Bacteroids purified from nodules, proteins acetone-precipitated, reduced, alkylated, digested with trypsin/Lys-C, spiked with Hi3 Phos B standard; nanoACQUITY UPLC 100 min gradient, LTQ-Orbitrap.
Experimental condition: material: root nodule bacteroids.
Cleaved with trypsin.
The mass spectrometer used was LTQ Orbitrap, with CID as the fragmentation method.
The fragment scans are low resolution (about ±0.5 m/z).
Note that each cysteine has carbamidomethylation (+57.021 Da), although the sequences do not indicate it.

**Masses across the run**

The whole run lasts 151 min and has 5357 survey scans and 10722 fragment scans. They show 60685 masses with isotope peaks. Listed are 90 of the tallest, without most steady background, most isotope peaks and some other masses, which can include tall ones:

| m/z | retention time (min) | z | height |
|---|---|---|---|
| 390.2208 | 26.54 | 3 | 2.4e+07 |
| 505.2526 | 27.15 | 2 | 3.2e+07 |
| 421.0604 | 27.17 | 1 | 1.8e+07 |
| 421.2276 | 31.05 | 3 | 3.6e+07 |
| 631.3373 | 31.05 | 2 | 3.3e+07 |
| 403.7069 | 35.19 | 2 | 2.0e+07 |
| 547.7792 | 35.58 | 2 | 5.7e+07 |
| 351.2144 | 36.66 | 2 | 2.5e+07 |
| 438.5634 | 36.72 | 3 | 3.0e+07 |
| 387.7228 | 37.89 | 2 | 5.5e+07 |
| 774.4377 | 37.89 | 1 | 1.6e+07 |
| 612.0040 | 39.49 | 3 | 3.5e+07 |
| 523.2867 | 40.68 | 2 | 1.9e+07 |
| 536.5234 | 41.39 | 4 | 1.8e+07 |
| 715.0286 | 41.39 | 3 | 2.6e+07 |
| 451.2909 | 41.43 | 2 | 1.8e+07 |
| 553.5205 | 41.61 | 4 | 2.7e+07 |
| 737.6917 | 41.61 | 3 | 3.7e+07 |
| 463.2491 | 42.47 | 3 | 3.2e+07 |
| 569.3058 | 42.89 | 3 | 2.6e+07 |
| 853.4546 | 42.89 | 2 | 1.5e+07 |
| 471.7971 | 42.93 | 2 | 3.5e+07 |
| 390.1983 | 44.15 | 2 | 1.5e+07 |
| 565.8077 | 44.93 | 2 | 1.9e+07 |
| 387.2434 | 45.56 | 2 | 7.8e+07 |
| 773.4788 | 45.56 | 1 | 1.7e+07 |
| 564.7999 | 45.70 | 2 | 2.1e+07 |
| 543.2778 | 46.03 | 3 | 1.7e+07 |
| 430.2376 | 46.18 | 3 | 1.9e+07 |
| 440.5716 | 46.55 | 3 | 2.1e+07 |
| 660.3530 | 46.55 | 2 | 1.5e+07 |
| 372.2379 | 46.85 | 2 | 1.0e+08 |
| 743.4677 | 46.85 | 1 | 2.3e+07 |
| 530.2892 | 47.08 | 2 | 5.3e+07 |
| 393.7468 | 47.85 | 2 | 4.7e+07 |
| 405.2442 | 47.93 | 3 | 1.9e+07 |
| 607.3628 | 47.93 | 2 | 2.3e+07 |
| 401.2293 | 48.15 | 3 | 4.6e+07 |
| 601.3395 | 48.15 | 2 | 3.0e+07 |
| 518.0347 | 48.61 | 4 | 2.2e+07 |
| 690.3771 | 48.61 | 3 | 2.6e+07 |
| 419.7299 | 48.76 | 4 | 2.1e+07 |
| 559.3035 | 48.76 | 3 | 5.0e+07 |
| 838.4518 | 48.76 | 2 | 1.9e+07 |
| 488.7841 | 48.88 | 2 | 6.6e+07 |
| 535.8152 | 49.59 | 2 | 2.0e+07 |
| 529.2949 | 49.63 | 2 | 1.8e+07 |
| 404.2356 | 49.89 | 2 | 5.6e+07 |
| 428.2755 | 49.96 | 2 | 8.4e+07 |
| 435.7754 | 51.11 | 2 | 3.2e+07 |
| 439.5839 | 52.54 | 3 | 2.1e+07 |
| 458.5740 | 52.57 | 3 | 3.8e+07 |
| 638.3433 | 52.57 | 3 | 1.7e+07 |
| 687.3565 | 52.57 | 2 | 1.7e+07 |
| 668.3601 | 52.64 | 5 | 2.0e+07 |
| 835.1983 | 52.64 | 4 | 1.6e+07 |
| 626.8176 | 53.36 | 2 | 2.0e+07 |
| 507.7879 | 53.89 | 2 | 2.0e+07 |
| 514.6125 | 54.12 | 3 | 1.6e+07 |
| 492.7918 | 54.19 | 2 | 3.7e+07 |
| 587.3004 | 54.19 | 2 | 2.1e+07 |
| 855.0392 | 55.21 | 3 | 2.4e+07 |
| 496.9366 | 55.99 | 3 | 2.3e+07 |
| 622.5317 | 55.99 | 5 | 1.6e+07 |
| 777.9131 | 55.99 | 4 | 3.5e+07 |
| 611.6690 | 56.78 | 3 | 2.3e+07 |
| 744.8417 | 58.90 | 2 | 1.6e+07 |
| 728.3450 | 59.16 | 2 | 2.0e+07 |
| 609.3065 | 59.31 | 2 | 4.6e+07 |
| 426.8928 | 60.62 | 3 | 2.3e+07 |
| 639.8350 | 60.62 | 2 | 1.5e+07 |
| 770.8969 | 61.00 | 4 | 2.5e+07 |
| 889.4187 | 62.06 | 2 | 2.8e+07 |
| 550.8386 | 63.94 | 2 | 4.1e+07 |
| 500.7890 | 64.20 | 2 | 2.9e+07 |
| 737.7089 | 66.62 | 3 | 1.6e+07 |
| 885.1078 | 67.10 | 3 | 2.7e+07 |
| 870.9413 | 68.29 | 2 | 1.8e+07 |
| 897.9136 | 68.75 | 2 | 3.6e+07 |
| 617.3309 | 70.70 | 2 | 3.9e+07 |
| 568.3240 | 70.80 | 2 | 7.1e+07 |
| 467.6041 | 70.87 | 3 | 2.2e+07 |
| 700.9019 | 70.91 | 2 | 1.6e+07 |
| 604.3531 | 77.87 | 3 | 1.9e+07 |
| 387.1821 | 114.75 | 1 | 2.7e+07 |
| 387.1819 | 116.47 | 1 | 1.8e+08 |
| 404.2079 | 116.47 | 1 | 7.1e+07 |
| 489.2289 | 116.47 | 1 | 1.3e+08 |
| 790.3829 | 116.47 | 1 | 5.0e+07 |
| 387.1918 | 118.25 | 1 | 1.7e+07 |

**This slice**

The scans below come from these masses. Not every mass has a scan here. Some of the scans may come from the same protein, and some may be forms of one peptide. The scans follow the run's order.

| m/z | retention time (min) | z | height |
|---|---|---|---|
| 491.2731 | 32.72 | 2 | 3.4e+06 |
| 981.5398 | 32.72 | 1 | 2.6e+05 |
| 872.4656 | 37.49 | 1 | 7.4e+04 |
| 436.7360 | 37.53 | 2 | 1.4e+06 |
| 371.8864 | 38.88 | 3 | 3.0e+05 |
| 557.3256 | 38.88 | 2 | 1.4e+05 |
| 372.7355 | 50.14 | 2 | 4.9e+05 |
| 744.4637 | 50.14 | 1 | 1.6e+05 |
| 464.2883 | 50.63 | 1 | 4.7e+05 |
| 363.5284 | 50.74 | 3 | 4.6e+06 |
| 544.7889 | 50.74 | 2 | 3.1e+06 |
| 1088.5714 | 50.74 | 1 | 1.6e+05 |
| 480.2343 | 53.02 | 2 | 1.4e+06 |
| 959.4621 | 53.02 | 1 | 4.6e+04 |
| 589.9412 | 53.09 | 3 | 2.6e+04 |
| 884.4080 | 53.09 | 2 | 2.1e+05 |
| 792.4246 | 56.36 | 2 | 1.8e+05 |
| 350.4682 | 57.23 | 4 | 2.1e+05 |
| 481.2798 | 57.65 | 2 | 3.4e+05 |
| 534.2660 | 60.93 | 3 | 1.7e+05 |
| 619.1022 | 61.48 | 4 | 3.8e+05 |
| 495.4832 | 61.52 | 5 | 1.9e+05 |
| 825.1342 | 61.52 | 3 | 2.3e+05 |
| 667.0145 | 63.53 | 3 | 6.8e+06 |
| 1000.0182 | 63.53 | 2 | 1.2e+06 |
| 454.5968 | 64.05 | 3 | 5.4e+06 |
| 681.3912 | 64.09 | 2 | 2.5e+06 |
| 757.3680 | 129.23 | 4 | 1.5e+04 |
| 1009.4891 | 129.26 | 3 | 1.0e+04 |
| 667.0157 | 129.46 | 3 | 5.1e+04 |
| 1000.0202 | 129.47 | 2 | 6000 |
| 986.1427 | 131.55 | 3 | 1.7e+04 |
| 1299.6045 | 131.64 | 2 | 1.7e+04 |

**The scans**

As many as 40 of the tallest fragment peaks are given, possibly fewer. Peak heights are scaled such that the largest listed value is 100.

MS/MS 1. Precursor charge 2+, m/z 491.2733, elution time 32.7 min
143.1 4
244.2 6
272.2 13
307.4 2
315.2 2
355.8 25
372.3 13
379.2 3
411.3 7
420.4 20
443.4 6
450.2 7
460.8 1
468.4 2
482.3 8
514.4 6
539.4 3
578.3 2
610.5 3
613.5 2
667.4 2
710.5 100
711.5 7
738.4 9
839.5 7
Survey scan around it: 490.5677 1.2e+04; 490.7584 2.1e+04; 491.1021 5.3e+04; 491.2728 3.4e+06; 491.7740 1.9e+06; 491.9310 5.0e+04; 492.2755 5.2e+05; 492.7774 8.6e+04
Fragment assignments: 315.2 (y3), 372.3 (y4), 443.4 (y5), 514.4 (y6), 613.5 (y7), 307.4 (y7 2+), 710.5 (y8), 355.8 (y8 2+), 839.5 (y9), 420.4 (y9 2+), 143.1 (b2), 272.2 (b3), 468.4 (b5), 539.4 (b6), 610.5 (b7), 667.4 (b8), 738.4 (b9), 411.3 (y9-H2O 2+), 450.2 (b5-H2O), 482.3 (prec-H2O 2+), 711.5 (y8 isotope)
Rank 1: AAEPVAAGAPK [almost certain, 99%]
Protein: DUF3597 domain-containing protein (ELH90_12000, A0A6P0DMI3)

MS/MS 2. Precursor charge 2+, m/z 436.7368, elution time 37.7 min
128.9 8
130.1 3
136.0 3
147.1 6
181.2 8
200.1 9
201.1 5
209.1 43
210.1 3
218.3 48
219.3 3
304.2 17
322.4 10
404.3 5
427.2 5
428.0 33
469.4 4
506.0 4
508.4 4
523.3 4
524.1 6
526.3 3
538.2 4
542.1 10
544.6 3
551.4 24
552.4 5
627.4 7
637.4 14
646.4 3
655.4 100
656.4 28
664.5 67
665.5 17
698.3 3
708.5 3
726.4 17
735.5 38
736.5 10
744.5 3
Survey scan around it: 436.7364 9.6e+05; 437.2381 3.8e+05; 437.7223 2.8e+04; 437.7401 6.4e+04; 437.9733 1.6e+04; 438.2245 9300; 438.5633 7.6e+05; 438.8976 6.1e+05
Fragment assignments: 147.1 (y1), 218.3 (y2), 404.3 (y4), 551.4 (y5), 664.5 (y6), 735.5 (y7), 209.1 (b2), 322.4 (b3), 469.4 (b4), 526.3 (b5), 655.4 (b6), 726.4 (b7), 646.4 (y6-H2O), 304.2 (b3-H2O), 508.4 (b5-H2O), 637.4 (b6-H2O), 708.5 (b7-H2O), 181.2 (a2), 627.4 (a6), 428.0 (prec-H2O 2+), 552.4 (y5 isotope), 656.4 (b6 isotope), 665.5 (y6 isotope), 736.5 (y7 isotope)
Rank 1: HAIFGEAK [almost certain, 99%]
Protein: DUF3597 domain-containing protein (ELH90_12000, A0A6P0DMI3)

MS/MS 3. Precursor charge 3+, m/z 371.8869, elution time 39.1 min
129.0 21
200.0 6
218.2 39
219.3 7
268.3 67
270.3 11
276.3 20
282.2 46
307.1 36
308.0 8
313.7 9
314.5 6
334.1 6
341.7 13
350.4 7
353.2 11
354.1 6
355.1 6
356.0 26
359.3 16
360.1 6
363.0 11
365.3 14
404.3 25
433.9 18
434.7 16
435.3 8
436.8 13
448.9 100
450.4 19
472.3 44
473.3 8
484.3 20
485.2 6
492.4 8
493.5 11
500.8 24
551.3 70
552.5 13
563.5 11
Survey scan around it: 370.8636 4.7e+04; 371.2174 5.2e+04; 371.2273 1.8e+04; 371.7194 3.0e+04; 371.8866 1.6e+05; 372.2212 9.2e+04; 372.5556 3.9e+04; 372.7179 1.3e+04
Relative to scan 2, this peptide measures about 241.18 Da heavier. Recurring here: scan 2's y2, y4 and y5. Shifted by that mass: scan 2's b2 to 450.4 (b4 here), b3 to 563.5 (b5 here).
Fragment assignments: 218.2 (y2), 404.3 (y4), 551.3 (y5), 276.3 (y5 2+), 436.8 (y8 2+), 500.8 (y9 2+), 450.4 (b4), 563.5 (b5), 282.2 (b5 2+), 356.0 (b6 2+), 448.9 (b8 2+), 484.3 (b9 2+), 552.5 (y5 isotope)
Rank 1: IKHAIFGEAK [almost certain, 99%]
Protein: DUF3597 domain-containing protein (ELH90_12000, A0A6P0DMI3)

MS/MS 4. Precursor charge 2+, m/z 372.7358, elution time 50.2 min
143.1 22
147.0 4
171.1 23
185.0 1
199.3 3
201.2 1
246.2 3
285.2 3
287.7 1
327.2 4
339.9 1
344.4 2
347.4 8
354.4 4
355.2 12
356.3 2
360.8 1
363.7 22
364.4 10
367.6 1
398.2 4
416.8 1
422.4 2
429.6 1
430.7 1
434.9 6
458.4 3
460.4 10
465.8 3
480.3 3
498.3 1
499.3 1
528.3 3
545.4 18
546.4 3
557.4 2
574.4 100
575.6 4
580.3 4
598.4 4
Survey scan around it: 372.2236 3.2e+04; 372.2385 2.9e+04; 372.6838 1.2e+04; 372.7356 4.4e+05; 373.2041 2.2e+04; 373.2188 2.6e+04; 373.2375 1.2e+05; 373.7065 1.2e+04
Fragment assignments: 147.0 (y1), 246.2 (y2), 347.4 (y3), 460.4 (y4), 574.4 (y5), 171.1 (b2), 285.2 (b3), 398.2 (b4), 499.3 (b5), 598.4 (b6), 557.4 (y5-NH3), 580.3 (b6-H2O), 143.1 (a2), 363.7 (prec-H2O 2+), 575.6 (y5 isotope)
Rank 1: GLNLTVK [almost certain, 98%]
Protein: Fe-S cluster assembly ATPase SufC (BMW22_08155, A0A1L3Z7E6)

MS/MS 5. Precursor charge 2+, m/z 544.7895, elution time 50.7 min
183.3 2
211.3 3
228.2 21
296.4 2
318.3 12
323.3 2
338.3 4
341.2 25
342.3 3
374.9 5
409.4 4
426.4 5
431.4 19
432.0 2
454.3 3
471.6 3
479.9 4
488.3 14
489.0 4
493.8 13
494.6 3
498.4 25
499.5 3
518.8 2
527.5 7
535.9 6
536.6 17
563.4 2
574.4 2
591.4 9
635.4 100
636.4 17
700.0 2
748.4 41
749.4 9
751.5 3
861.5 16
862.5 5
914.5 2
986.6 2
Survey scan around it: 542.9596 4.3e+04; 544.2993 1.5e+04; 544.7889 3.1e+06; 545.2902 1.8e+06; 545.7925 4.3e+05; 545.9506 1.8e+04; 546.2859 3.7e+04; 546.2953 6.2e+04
Fragment assignments: 338.3 (y2), 498.4 (y3), 635.4 (y4), 318.3 (y4 2+), 748.4 (y5), 374.9 (y5 2+), 861.5 (y6), 431.4 (y6 2+), 488.3 (y7 2+), 228.2 (b2), 341.2 (b3), 454.3 (b4), 591.4 (b5), 751.5 (b6), 914.5 (b7), 211.3 (b2-NH3), 323.3 (b3-H2O), 574.4 (b5-NH3), 426.4 (a4), 535.9 (prec-H2O 2+), 499.5 (y3 isotope), 636.4 (y4 isotope), 749.4 (y5 isotope), 862.5 (y6 isotope)
Rank 1: LNLIHCYR [almost certain, 99%]
Protein: Nitrogenase protein alpha chain (DLJ82_7629, A0A2Z4YRC6)

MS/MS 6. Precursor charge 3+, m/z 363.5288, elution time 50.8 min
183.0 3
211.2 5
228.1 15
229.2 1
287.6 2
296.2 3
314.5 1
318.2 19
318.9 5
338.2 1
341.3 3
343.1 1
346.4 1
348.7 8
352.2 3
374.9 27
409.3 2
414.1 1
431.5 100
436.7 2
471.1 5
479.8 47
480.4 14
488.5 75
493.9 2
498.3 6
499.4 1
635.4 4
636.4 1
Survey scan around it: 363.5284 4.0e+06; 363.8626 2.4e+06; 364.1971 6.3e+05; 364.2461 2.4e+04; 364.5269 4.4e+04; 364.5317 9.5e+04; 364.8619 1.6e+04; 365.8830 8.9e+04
The same neutral mass as scan 5, at another charge and at about the same time. Shared peaks include that scan's b2, b3, y3, y4, y4 2+, y5 2+, y6 2+ and y7 2+.
Fragment assignments: 498.3 (y3), 635.4 (y4), 318.2 (y4 2+), 374.9 (y5 2+), 431.5 (y6 2+), 488.5 (y7 2+), 228.1 (b2), 341.3 (b3), 296.2 (b5 2+), 211.2 (b2-NH3), 499.4 (y3 isotope), 636.4 (y4 isotope)
Rank 1: LNLIHCYR [almost certain, 99%]
Protein: Nitrogenase protein alpha chain (DLJ82_7629, A0A2Z4YRC6)

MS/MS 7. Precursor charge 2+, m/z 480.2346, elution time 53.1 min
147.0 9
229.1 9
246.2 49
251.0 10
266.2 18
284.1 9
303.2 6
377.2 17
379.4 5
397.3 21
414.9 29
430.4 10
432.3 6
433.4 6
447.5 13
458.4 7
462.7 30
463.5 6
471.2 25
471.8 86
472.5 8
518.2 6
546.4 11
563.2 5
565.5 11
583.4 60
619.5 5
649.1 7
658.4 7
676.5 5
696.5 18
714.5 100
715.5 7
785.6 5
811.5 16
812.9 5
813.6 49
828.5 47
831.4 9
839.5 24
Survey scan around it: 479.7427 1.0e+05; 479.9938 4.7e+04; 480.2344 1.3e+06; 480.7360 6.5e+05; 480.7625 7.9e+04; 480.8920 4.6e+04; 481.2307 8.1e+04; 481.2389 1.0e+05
Fragment assignments: 284.1 (y2), 397.3 (y3), 583.4 (y4), 714.5 (y5), 828.5 (y6), 414.9 (y6 2+), 246.2 (b2), 377.2 (b3), 563.2 (b4), 676.5 (b5), 813.6 (b6), 266.2 (y2-H2O), 379.4 (y3-H2O), 696.5 (y5-H2O), 811.5 (y6-NH3), 229.1 (b2-NH3), 658.4 (b5-H2O), 471.2 (prec-H2O 2+), 715.5 (y5 isotope)
Rank 1: MNMWLHK [almost certain, 99%]
Protein: DUF3597 domain-containing protein (ELH90_12000, A0A6P0DMI3)

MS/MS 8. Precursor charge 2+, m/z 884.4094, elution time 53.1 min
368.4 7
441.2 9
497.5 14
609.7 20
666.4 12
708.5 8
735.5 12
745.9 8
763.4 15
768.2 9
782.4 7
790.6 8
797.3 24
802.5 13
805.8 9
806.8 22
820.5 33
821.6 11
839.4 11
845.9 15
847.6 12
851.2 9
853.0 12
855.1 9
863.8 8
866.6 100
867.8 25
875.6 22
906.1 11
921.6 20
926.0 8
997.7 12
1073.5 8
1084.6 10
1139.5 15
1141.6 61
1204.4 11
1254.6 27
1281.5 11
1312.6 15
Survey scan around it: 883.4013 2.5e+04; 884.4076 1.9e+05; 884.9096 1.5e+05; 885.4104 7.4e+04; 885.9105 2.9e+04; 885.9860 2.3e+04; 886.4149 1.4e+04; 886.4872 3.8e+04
Fragment assignments: 763.4 (y7), 820.5 (y8), 1084.6 (y10), 1141.6 (y11), 1254.6 (y12), 847.6 (b8), 802.5 (y8-H2O), 368.4 (b4-NH3), 666.4 (b7-H2O), 875.6 (prec-H2O 2+), 821.6 (y8 isotope)
Rank 1: ELAAELGYTGDNNDSAK [highly likely, 90%]
Protein: DUF3597 domain-containing protein (ELH90_12000, A0A6P0DMI3)

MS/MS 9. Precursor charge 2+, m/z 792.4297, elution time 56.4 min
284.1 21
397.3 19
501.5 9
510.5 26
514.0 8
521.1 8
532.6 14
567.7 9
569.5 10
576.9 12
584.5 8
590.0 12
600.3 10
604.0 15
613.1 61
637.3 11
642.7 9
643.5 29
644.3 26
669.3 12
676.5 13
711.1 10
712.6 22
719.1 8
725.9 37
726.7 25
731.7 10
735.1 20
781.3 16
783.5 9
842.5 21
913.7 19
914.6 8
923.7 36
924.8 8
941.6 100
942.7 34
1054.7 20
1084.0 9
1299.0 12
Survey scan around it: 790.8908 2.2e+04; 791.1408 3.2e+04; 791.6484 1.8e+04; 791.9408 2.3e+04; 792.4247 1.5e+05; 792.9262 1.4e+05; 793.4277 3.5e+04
Fragment assignments: 643.5 (y6), 600.3 (b5), 842.5 (b8), 941.6 (b9), 613.1 (b12 2+), 725.9 (b14 2+), 923.7 (b9-H2O), 783.5 (prec-H2O 2+), 924.8 (b9-H2O isotope), 942.7 (b9 isotope)
Rank 1: RLSENGGKVPADLLD [more likely than not, 75%]
Protein: DUF3597 domain-containing protein (ELH90_12000, A0A6P0DMI3), if the peptide is right

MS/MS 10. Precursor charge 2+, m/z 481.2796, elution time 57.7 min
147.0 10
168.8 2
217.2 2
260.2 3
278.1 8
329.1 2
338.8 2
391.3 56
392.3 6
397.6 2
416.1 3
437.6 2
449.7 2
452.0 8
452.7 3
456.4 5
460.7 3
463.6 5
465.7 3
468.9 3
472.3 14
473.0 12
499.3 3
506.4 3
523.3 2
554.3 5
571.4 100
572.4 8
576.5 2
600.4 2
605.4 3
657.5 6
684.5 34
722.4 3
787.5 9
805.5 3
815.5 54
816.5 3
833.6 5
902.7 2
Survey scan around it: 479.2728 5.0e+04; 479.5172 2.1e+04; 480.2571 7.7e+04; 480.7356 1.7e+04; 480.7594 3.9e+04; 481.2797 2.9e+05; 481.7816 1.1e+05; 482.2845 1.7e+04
Fragment assignments: 147.0 (y1), 278.1 (y2), 391.3 (y3), 506.4 (y4), 605.4 (y5), 805.5 (y7), 456.4 (b4), 571.4 (b5), 684.5 (b6), 815.5 (b7), 260.2 (y2-H2O), 554.3 (b5-NH3), 787.5 (y7-H2O or a7), 472.3 (prec-H2O 2+), 392.3 (y3 isotope), 572.4 (b5 isotope), 816.5 (b7 isotope)
Rank 1: RSIVDLMK [almost certain, 99%]
Protein: DUF3597 domain-containing protein (ELH90_12000, A0A6P0DMI3)

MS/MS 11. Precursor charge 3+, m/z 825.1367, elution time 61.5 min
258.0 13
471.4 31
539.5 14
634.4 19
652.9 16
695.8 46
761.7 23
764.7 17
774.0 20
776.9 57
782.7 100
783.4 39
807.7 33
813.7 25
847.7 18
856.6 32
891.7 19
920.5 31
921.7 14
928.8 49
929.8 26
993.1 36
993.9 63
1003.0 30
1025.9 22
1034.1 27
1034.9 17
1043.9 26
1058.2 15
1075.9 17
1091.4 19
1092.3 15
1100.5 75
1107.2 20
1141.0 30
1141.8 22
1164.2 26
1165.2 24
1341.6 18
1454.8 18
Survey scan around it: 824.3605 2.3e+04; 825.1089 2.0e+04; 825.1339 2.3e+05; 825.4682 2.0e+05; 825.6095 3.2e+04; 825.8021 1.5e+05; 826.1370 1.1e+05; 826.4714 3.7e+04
Fragment assignments: 471.4 (y4), 891.7 (y7), 695.8 (y19 3+), 1107.2 (y20 2+), 813.7 (b7), 928.8 (b8), 1141.0 (b10), 1454.8 (b14), 856.6 (b16 2+), 920.5 (b17 2+), 1100.5 (b20 2+), 776.9 (b21 3+), 764.7 (y14-H2O 2+), 1034.1 (y19-H2O 2+), 847.7 (b16-H2O 2+), 1091.4 (b20-H2O 2+), 929.8 (b8 isotope), 1141.8 (b10 isotope)
Rank 1: FIEGIRPDLVGSGIKEKYPVQK [highly likely, 95%]
Protein: a variant or close relative of Nitrogenase protein alpha chain (DLJ82_7629, A0A2Z4YRC6)

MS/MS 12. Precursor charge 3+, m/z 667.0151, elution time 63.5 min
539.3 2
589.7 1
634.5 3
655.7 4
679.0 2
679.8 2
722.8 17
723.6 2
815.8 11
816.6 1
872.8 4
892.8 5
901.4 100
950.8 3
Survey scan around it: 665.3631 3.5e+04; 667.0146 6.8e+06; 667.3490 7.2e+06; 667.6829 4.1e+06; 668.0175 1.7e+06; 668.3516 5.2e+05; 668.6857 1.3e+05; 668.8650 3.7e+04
Fragment assignments: 722.8 (y14 2+), 815.8 (y15 2+), 872.8 (y16 2+), 901.4 (y17 2+), 950.8 (y18 2+)
Rank 1: VVGNWSGDATLAEVERAPK [highly likely, 90%]
Protein: Nitrogenase protein alpha chain (DLJ82_7629, A0A2Z4YRC6)

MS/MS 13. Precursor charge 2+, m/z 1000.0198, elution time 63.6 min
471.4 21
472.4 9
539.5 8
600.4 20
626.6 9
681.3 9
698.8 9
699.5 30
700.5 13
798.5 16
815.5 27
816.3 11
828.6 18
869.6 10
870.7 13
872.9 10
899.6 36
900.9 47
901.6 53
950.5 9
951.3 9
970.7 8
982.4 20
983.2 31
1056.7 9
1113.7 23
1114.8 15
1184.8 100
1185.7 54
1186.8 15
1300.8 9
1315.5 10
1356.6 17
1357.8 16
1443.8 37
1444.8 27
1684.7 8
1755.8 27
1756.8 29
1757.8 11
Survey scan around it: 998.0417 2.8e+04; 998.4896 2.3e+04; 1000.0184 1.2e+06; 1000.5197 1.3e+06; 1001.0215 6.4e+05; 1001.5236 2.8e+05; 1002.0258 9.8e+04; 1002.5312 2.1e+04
Fragment assignments: 471.4 (y4), 600.4 (y5), 699.5 (y6), 828.6 (y7), 899.6 (y8), 1113.7 (y10), 1184.8 (y11), 1443.8 (y14), 872.9 (y16 2+), 900.9 (y17 2+), 950.5 (y18 2+), 815.5 (b8), 1300.8 (b13), 798.5 (b8-NH3), 472.4 (y4 isotope), 816.3 (b8 isotope), 1114.8 (y10 isotope), 1185.7 (y11 isotope), 1444.8 (y14 isotope)
Rank 1: VVGNWSGDATLAEVERAPK [almost certain, 99%]
Protein: Nitrogenase protein alpha chain (DLJ82_7629, A0A2Z4YRC6)

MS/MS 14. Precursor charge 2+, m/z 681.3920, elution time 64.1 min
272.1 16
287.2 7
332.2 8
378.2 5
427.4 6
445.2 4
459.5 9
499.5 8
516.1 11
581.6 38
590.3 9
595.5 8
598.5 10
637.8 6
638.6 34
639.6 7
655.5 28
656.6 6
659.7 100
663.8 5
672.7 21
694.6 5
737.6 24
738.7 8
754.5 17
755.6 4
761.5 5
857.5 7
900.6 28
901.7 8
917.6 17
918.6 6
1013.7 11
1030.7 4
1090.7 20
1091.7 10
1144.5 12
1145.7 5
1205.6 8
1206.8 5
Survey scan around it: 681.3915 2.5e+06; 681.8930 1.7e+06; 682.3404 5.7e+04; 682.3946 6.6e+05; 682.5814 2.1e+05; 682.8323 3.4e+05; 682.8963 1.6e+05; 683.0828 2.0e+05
Fragment assignments: 272.1 (y2), 598.5 (y5), 655.5 (y6), 754.5 (y7), 917.6 (y8), 459.5 (y8 2+), 1030.7 (y9), 516.1 (y9 2+), 581.6 (y10 2+), 332.2 (b3), 445.2 (b4), 1090.7 (b10), 638.6 (y6-NH3), 737.6 (y7-NH3), 900.6 (y8-NH3), 1013.7 (y9-NH3), 427.4 (b4-H2O), 590.3 (b5-H2O), 672.7 (prec-H2O 2+), 639.6 (y6-NH3 isotope), 656.6 (y6 isotope), 738.7 (y7-NH3 isotope), 755.6 (y7 isotope), 901.7 (y8-NH3 isotope), 918.6 (y8 isotope), 1091.7 (b10 isotope)
Rank 1: TVMLYVGGLRPR [almost certain, 99%]
Protein: Nitrogenase protein alpha chain (DLJ82_7629, A0A2Z4YRC6)

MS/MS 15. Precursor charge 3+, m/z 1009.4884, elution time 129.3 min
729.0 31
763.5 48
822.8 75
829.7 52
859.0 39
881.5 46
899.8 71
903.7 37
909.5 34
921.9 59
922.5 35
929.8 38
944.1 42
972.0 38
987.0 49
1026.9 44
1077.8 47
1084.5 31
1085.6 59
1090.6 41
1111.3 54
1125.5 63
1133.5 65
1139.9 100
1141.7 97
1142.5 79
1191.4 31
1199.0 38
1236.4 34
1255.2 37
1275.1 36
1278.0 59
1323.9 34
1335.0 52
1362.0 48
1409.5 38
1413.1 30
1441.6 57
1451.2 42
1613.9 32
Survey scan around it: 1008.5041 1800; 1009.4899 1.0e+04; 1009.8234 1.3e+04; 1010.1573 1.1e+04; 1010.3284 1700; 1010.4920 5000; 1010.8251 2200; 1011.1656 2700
Fragment assignments: 1084.5 (y10), 1141.7 (y11), 1026.9 (y19 2+), 1335.0 (y25 2+), 822.8 (b16 2+), 972.0 (b19 2+), 1362.0 (b26 2+), 763.5 (y7 or y15 2+), 1142.5 (y11 isotope)
Rank 1: AVGMDASLTERKELAAELGYTGDNNDSAK [highly likely, 90%]
Protein: DUF3597 domain-containing protein (ELH90_12000, A0A6P0DMI3)

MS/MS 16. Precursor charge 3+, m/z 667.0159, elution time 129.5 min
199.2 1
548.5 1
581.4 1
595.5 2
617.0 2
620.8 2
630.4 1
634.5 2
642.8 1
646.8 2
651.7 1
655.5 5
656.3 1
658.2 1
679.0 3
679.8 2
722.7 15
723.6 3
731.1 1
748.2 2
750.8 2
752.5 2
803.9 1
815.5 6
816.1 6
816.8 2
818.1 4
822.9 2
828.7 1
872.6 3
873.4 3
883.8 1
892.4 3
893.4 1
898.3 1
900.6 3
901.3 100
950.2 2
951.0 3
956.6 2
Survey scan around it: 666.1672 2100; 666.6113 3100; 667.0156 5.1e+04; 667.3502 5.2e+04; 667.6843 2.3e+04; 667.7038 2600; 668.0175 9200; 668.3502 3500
The same neutral mass as scan 13, at another charge, but 66 min later. The peaks in common include that scan's y16 2+, y17 2+ and y18 2+.
Fragment assignments: 679.0 (y13 2+), 722.7 (y14 2+), 872.6 (y16 2+), 901.3 (y17 2+), 951.0 (y18 2+)
Rank 1: VVGNWSGDATLAEVERAPK [highly likely, 90%]
Protein: Nitrogenase protein alpha chain (DLJ82_7629, A0A2Z4YRC6)

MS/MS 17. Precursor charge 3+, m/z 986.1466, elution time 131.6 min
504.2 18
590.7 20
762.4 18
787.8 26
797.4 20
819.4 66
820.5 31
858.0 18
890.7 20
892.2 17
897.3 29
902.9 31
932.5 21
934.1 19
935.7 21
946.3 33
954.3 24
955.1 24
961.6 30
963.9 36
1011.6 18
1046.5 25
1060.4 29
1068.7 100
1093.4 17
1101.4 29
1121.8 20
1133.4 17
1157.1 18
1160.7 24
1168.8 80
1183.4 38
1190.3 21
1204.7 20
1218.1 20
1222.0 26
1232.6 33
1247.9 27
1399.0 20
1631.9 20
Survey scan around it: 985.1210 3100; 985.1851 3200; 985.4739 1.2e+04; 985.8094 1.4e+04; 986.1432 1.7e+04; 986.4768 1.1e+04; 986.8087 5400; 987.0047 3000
Fragment assignments: 762.4 (y7), 819.4 (y8), 932.5 (y9), 1046.5 (y10), 797.4 (y15 2+), 961.6 (y18 2+), 1168.8 (y22 2+), 787.8 (b14 2+), 1068.7 (b19 2+), 1183.4 (b22 2+), 946.3 (b17-H2O 2+), 820.5 (y8 isotope)
Rank 1: DVKFEPGPYDVNVIGDYNIGGDAWASR as its M+2 isotope [about even, 45%] / DIKFDPGPYDVNVIGDYNIGGDAWASR as its M+2 isotope [about even, 45%]
The evidence is split between these peptides.

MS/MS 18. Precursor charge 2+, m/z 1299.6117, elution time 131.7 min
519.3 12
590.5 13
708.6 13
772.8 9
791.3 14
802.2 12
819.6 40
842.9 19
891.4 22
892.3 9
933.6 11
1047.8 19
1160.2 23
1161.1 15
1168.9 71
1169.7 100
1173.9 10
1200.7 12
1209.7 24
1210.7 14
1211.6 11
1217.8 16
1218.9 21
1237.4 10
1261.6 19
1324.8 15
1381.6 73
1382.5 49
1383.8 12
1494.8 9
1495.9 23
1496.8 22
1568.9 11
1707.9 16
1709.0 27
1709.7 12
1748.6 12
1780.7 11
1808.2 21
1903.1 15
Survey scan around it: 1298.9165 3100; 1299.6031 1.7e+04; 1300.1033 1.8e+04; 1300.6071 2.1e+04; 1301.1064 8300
Fragment assignments: 519.3 (y4), 590.5 (y5), 819.6 (y8), 1209.7 (y11), 1324.8 (y12), 1381.6 (y13), 1494.8 (y14), 1707.9 (y16), 1168.9 (y22 2+), 891.4 (b8), 1217.8 (b11), 1200.7 (b11-NH3), 892.3 (b8 isotope), 1210.7 (y11 isotope), 1382.5 (y13 isotope)
Rank 1: FDPGPYDVNVIGDYNIGGDAWASR [highly likely, 90%]
Protein: a variant or close relative of Nitrogenase protein alpha chain (DLJ82_7629, A0A2Z4YRC6)

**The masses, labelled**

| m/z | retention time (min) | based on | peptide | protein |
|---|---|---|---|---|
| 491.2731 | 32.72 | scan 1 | AAEPVAAGAPK | DUF3597 domain-containing protein (A0A6P0DMI3) |
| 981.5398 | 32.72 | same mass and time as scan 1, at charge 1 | AAEPVAAGAPK | DUF3597 domain-containing protein (A0A6P0DMI3) |
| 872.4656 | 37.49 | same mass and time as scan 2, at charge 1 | HAIFGEAK | DUF3597 domain-containing protein (A0A6P0DMI3) |
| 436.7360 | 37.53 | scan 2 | HAIFGEAK | DUF3597 domain-containing protein (A0A6P0DMI3) |
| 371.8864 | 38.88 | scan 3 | IKHAIFGEAK | DUF3597 domain-containing protein (A0A6P0DMI3) |
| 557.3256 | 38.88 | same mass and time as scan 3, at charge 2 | IKHAIFGEAK | DUF3597 domain-containing protein (A0A6P0DMI3) |
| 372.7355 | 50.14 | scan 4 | GLNLTVK | Fe-S cluster assembly ATPase SufC (A0A1L3Z7E6) |
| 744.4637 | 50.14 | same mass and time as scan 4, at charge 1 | GLNLTVK | Fe-S cluster assembly ATPase SufC (A0A1L3Z7E6) |
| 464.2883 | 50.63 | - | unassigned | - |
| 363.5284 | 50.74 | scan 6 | LNLIHCYR | Nitrogenase protein alpha chain (A0A2Z4YRC6) |
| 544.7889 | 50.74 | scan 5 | LNLIHCYR | Nitrogenase protein alpha chain (A0A2Z4YRC6) |
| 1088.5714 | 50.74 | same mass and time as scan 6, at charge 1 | LNLIHCYR | Nitrogenase protein alpha chain (A0A2Z4YRC6) |
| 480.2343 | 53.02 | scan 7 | MNMWLHK | DUF3597 domain-containing protein (A0A6P0DMI3) |
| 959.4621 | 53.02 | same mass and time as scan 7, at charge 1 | MNMWLHK | DUF3597 domain-containing protein (A0A6P0DMI3) |
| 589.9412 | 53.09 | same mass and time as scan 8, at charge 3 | ELAAELGYTGDNNDSAK | DUF3597 domain-containing protein (A0A6P0DMI3) |
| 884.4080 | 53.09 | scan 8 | ELAAELGYTGDNNDSAK | DUF3597 domain-containing protein (A0A6P0DMI3) |
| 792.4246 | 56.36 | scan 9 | RLSENGGKVPADLLD (uncertain) | DUF3597 domain-containing protein (A0A6P0DMI3), if the peptide is right |
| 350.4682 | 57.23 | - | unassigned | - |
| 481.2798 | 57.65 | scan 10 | RSIVDLMK | DUF3597 domain-containing protein (A0A6P0DMI3) |
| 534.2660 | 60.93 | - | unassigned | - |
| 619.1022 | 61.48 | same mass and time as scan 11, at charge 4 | FIEGIRPDLVGSGIKEKYPVQK | a variant or close relative of Nitrogenase protein alpha chain (A0A2Z4YRC6) |
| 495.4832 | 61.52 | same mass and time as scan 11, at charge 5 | FIEGIRPDLVGSGIKEKYPVQK | a variant or close relative of Nitrogenase protein alpha chain (A0A2Z4YRC6) |
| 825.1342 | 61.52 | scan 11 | FIEGIRPDLVGSGIKEKYPVQK | a variant or close relative of Nitrogenase protein alpha chain (A0A2Z4YRC6) |
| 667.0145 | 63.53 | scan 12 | VVGNWSGDATLAEVERAPK | Nitrogenase protein alpha chain (A0A2Z4YRC6) |
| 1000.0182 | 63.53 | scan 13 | VVGNWSGDATLAEVERAPK | Nitrogenase protein alpha chain (A0A2Z4YRC6) |
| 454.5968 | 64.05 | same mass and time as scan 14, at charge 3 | TVMLYVGGLRPR | Nitrogenase protein alpha chain (A0A2Z4YRC6) |
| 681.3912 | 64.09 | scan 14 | TVMLYVGGLRPR | Nitrogenase protein alpha chain (A0A2Z4YRC6) |
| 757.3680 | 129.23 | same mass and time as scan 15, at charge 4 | AVGMDASLTERKELAAELGYTGDNNDSAK | DUF3597 domain-containing protein (A0A6P0DMI3) |
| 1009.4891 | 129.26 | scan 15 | AVGMDASLTERKELAAELGYTGDNNDSAK | DUF3597 domain-containing protein (A0A6P0DMI3) |
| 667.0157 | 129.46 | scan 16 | VVGNWSGDATLAEVERAPK | Nitrogenase protein alpha chain (A0A2Z4YRC6) |
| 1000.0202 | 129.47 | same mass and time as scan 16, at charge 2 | VVGNWSGDATLAEVERAPK | Nitrogenase protein alpha chain (A0A2Z4YRC6) |
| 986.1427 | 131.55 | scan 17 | DVKFEPGPYDVNVIGDYNIGGDAWASR as its M+2 isotope (only a guess) | - |
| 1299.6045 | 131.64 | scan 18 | FDPGPYDVNVIGDYNIGGDAWASR | a variant or close relative of Nitrogenase protein alpha chain (A0A2Z4YRC6) |

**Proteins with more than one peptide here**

- Scans 1, 2, 3, 7, 8, 10 and 15: 7 peptides of DUF3597 domain-containing protein (ELH90_12000, A0A6P0DMI3). These scans cover residues 7-27 and 87-130 of its 149 residues. Scan 9 may belong here too.
- Scans 5, 6, 11, 12, 13, 14, 16 and 18: 5 peptides of Nitrogenase protein alpha chain (DLJ82_7629, A0A2Z4YRC6) or of its close relatives.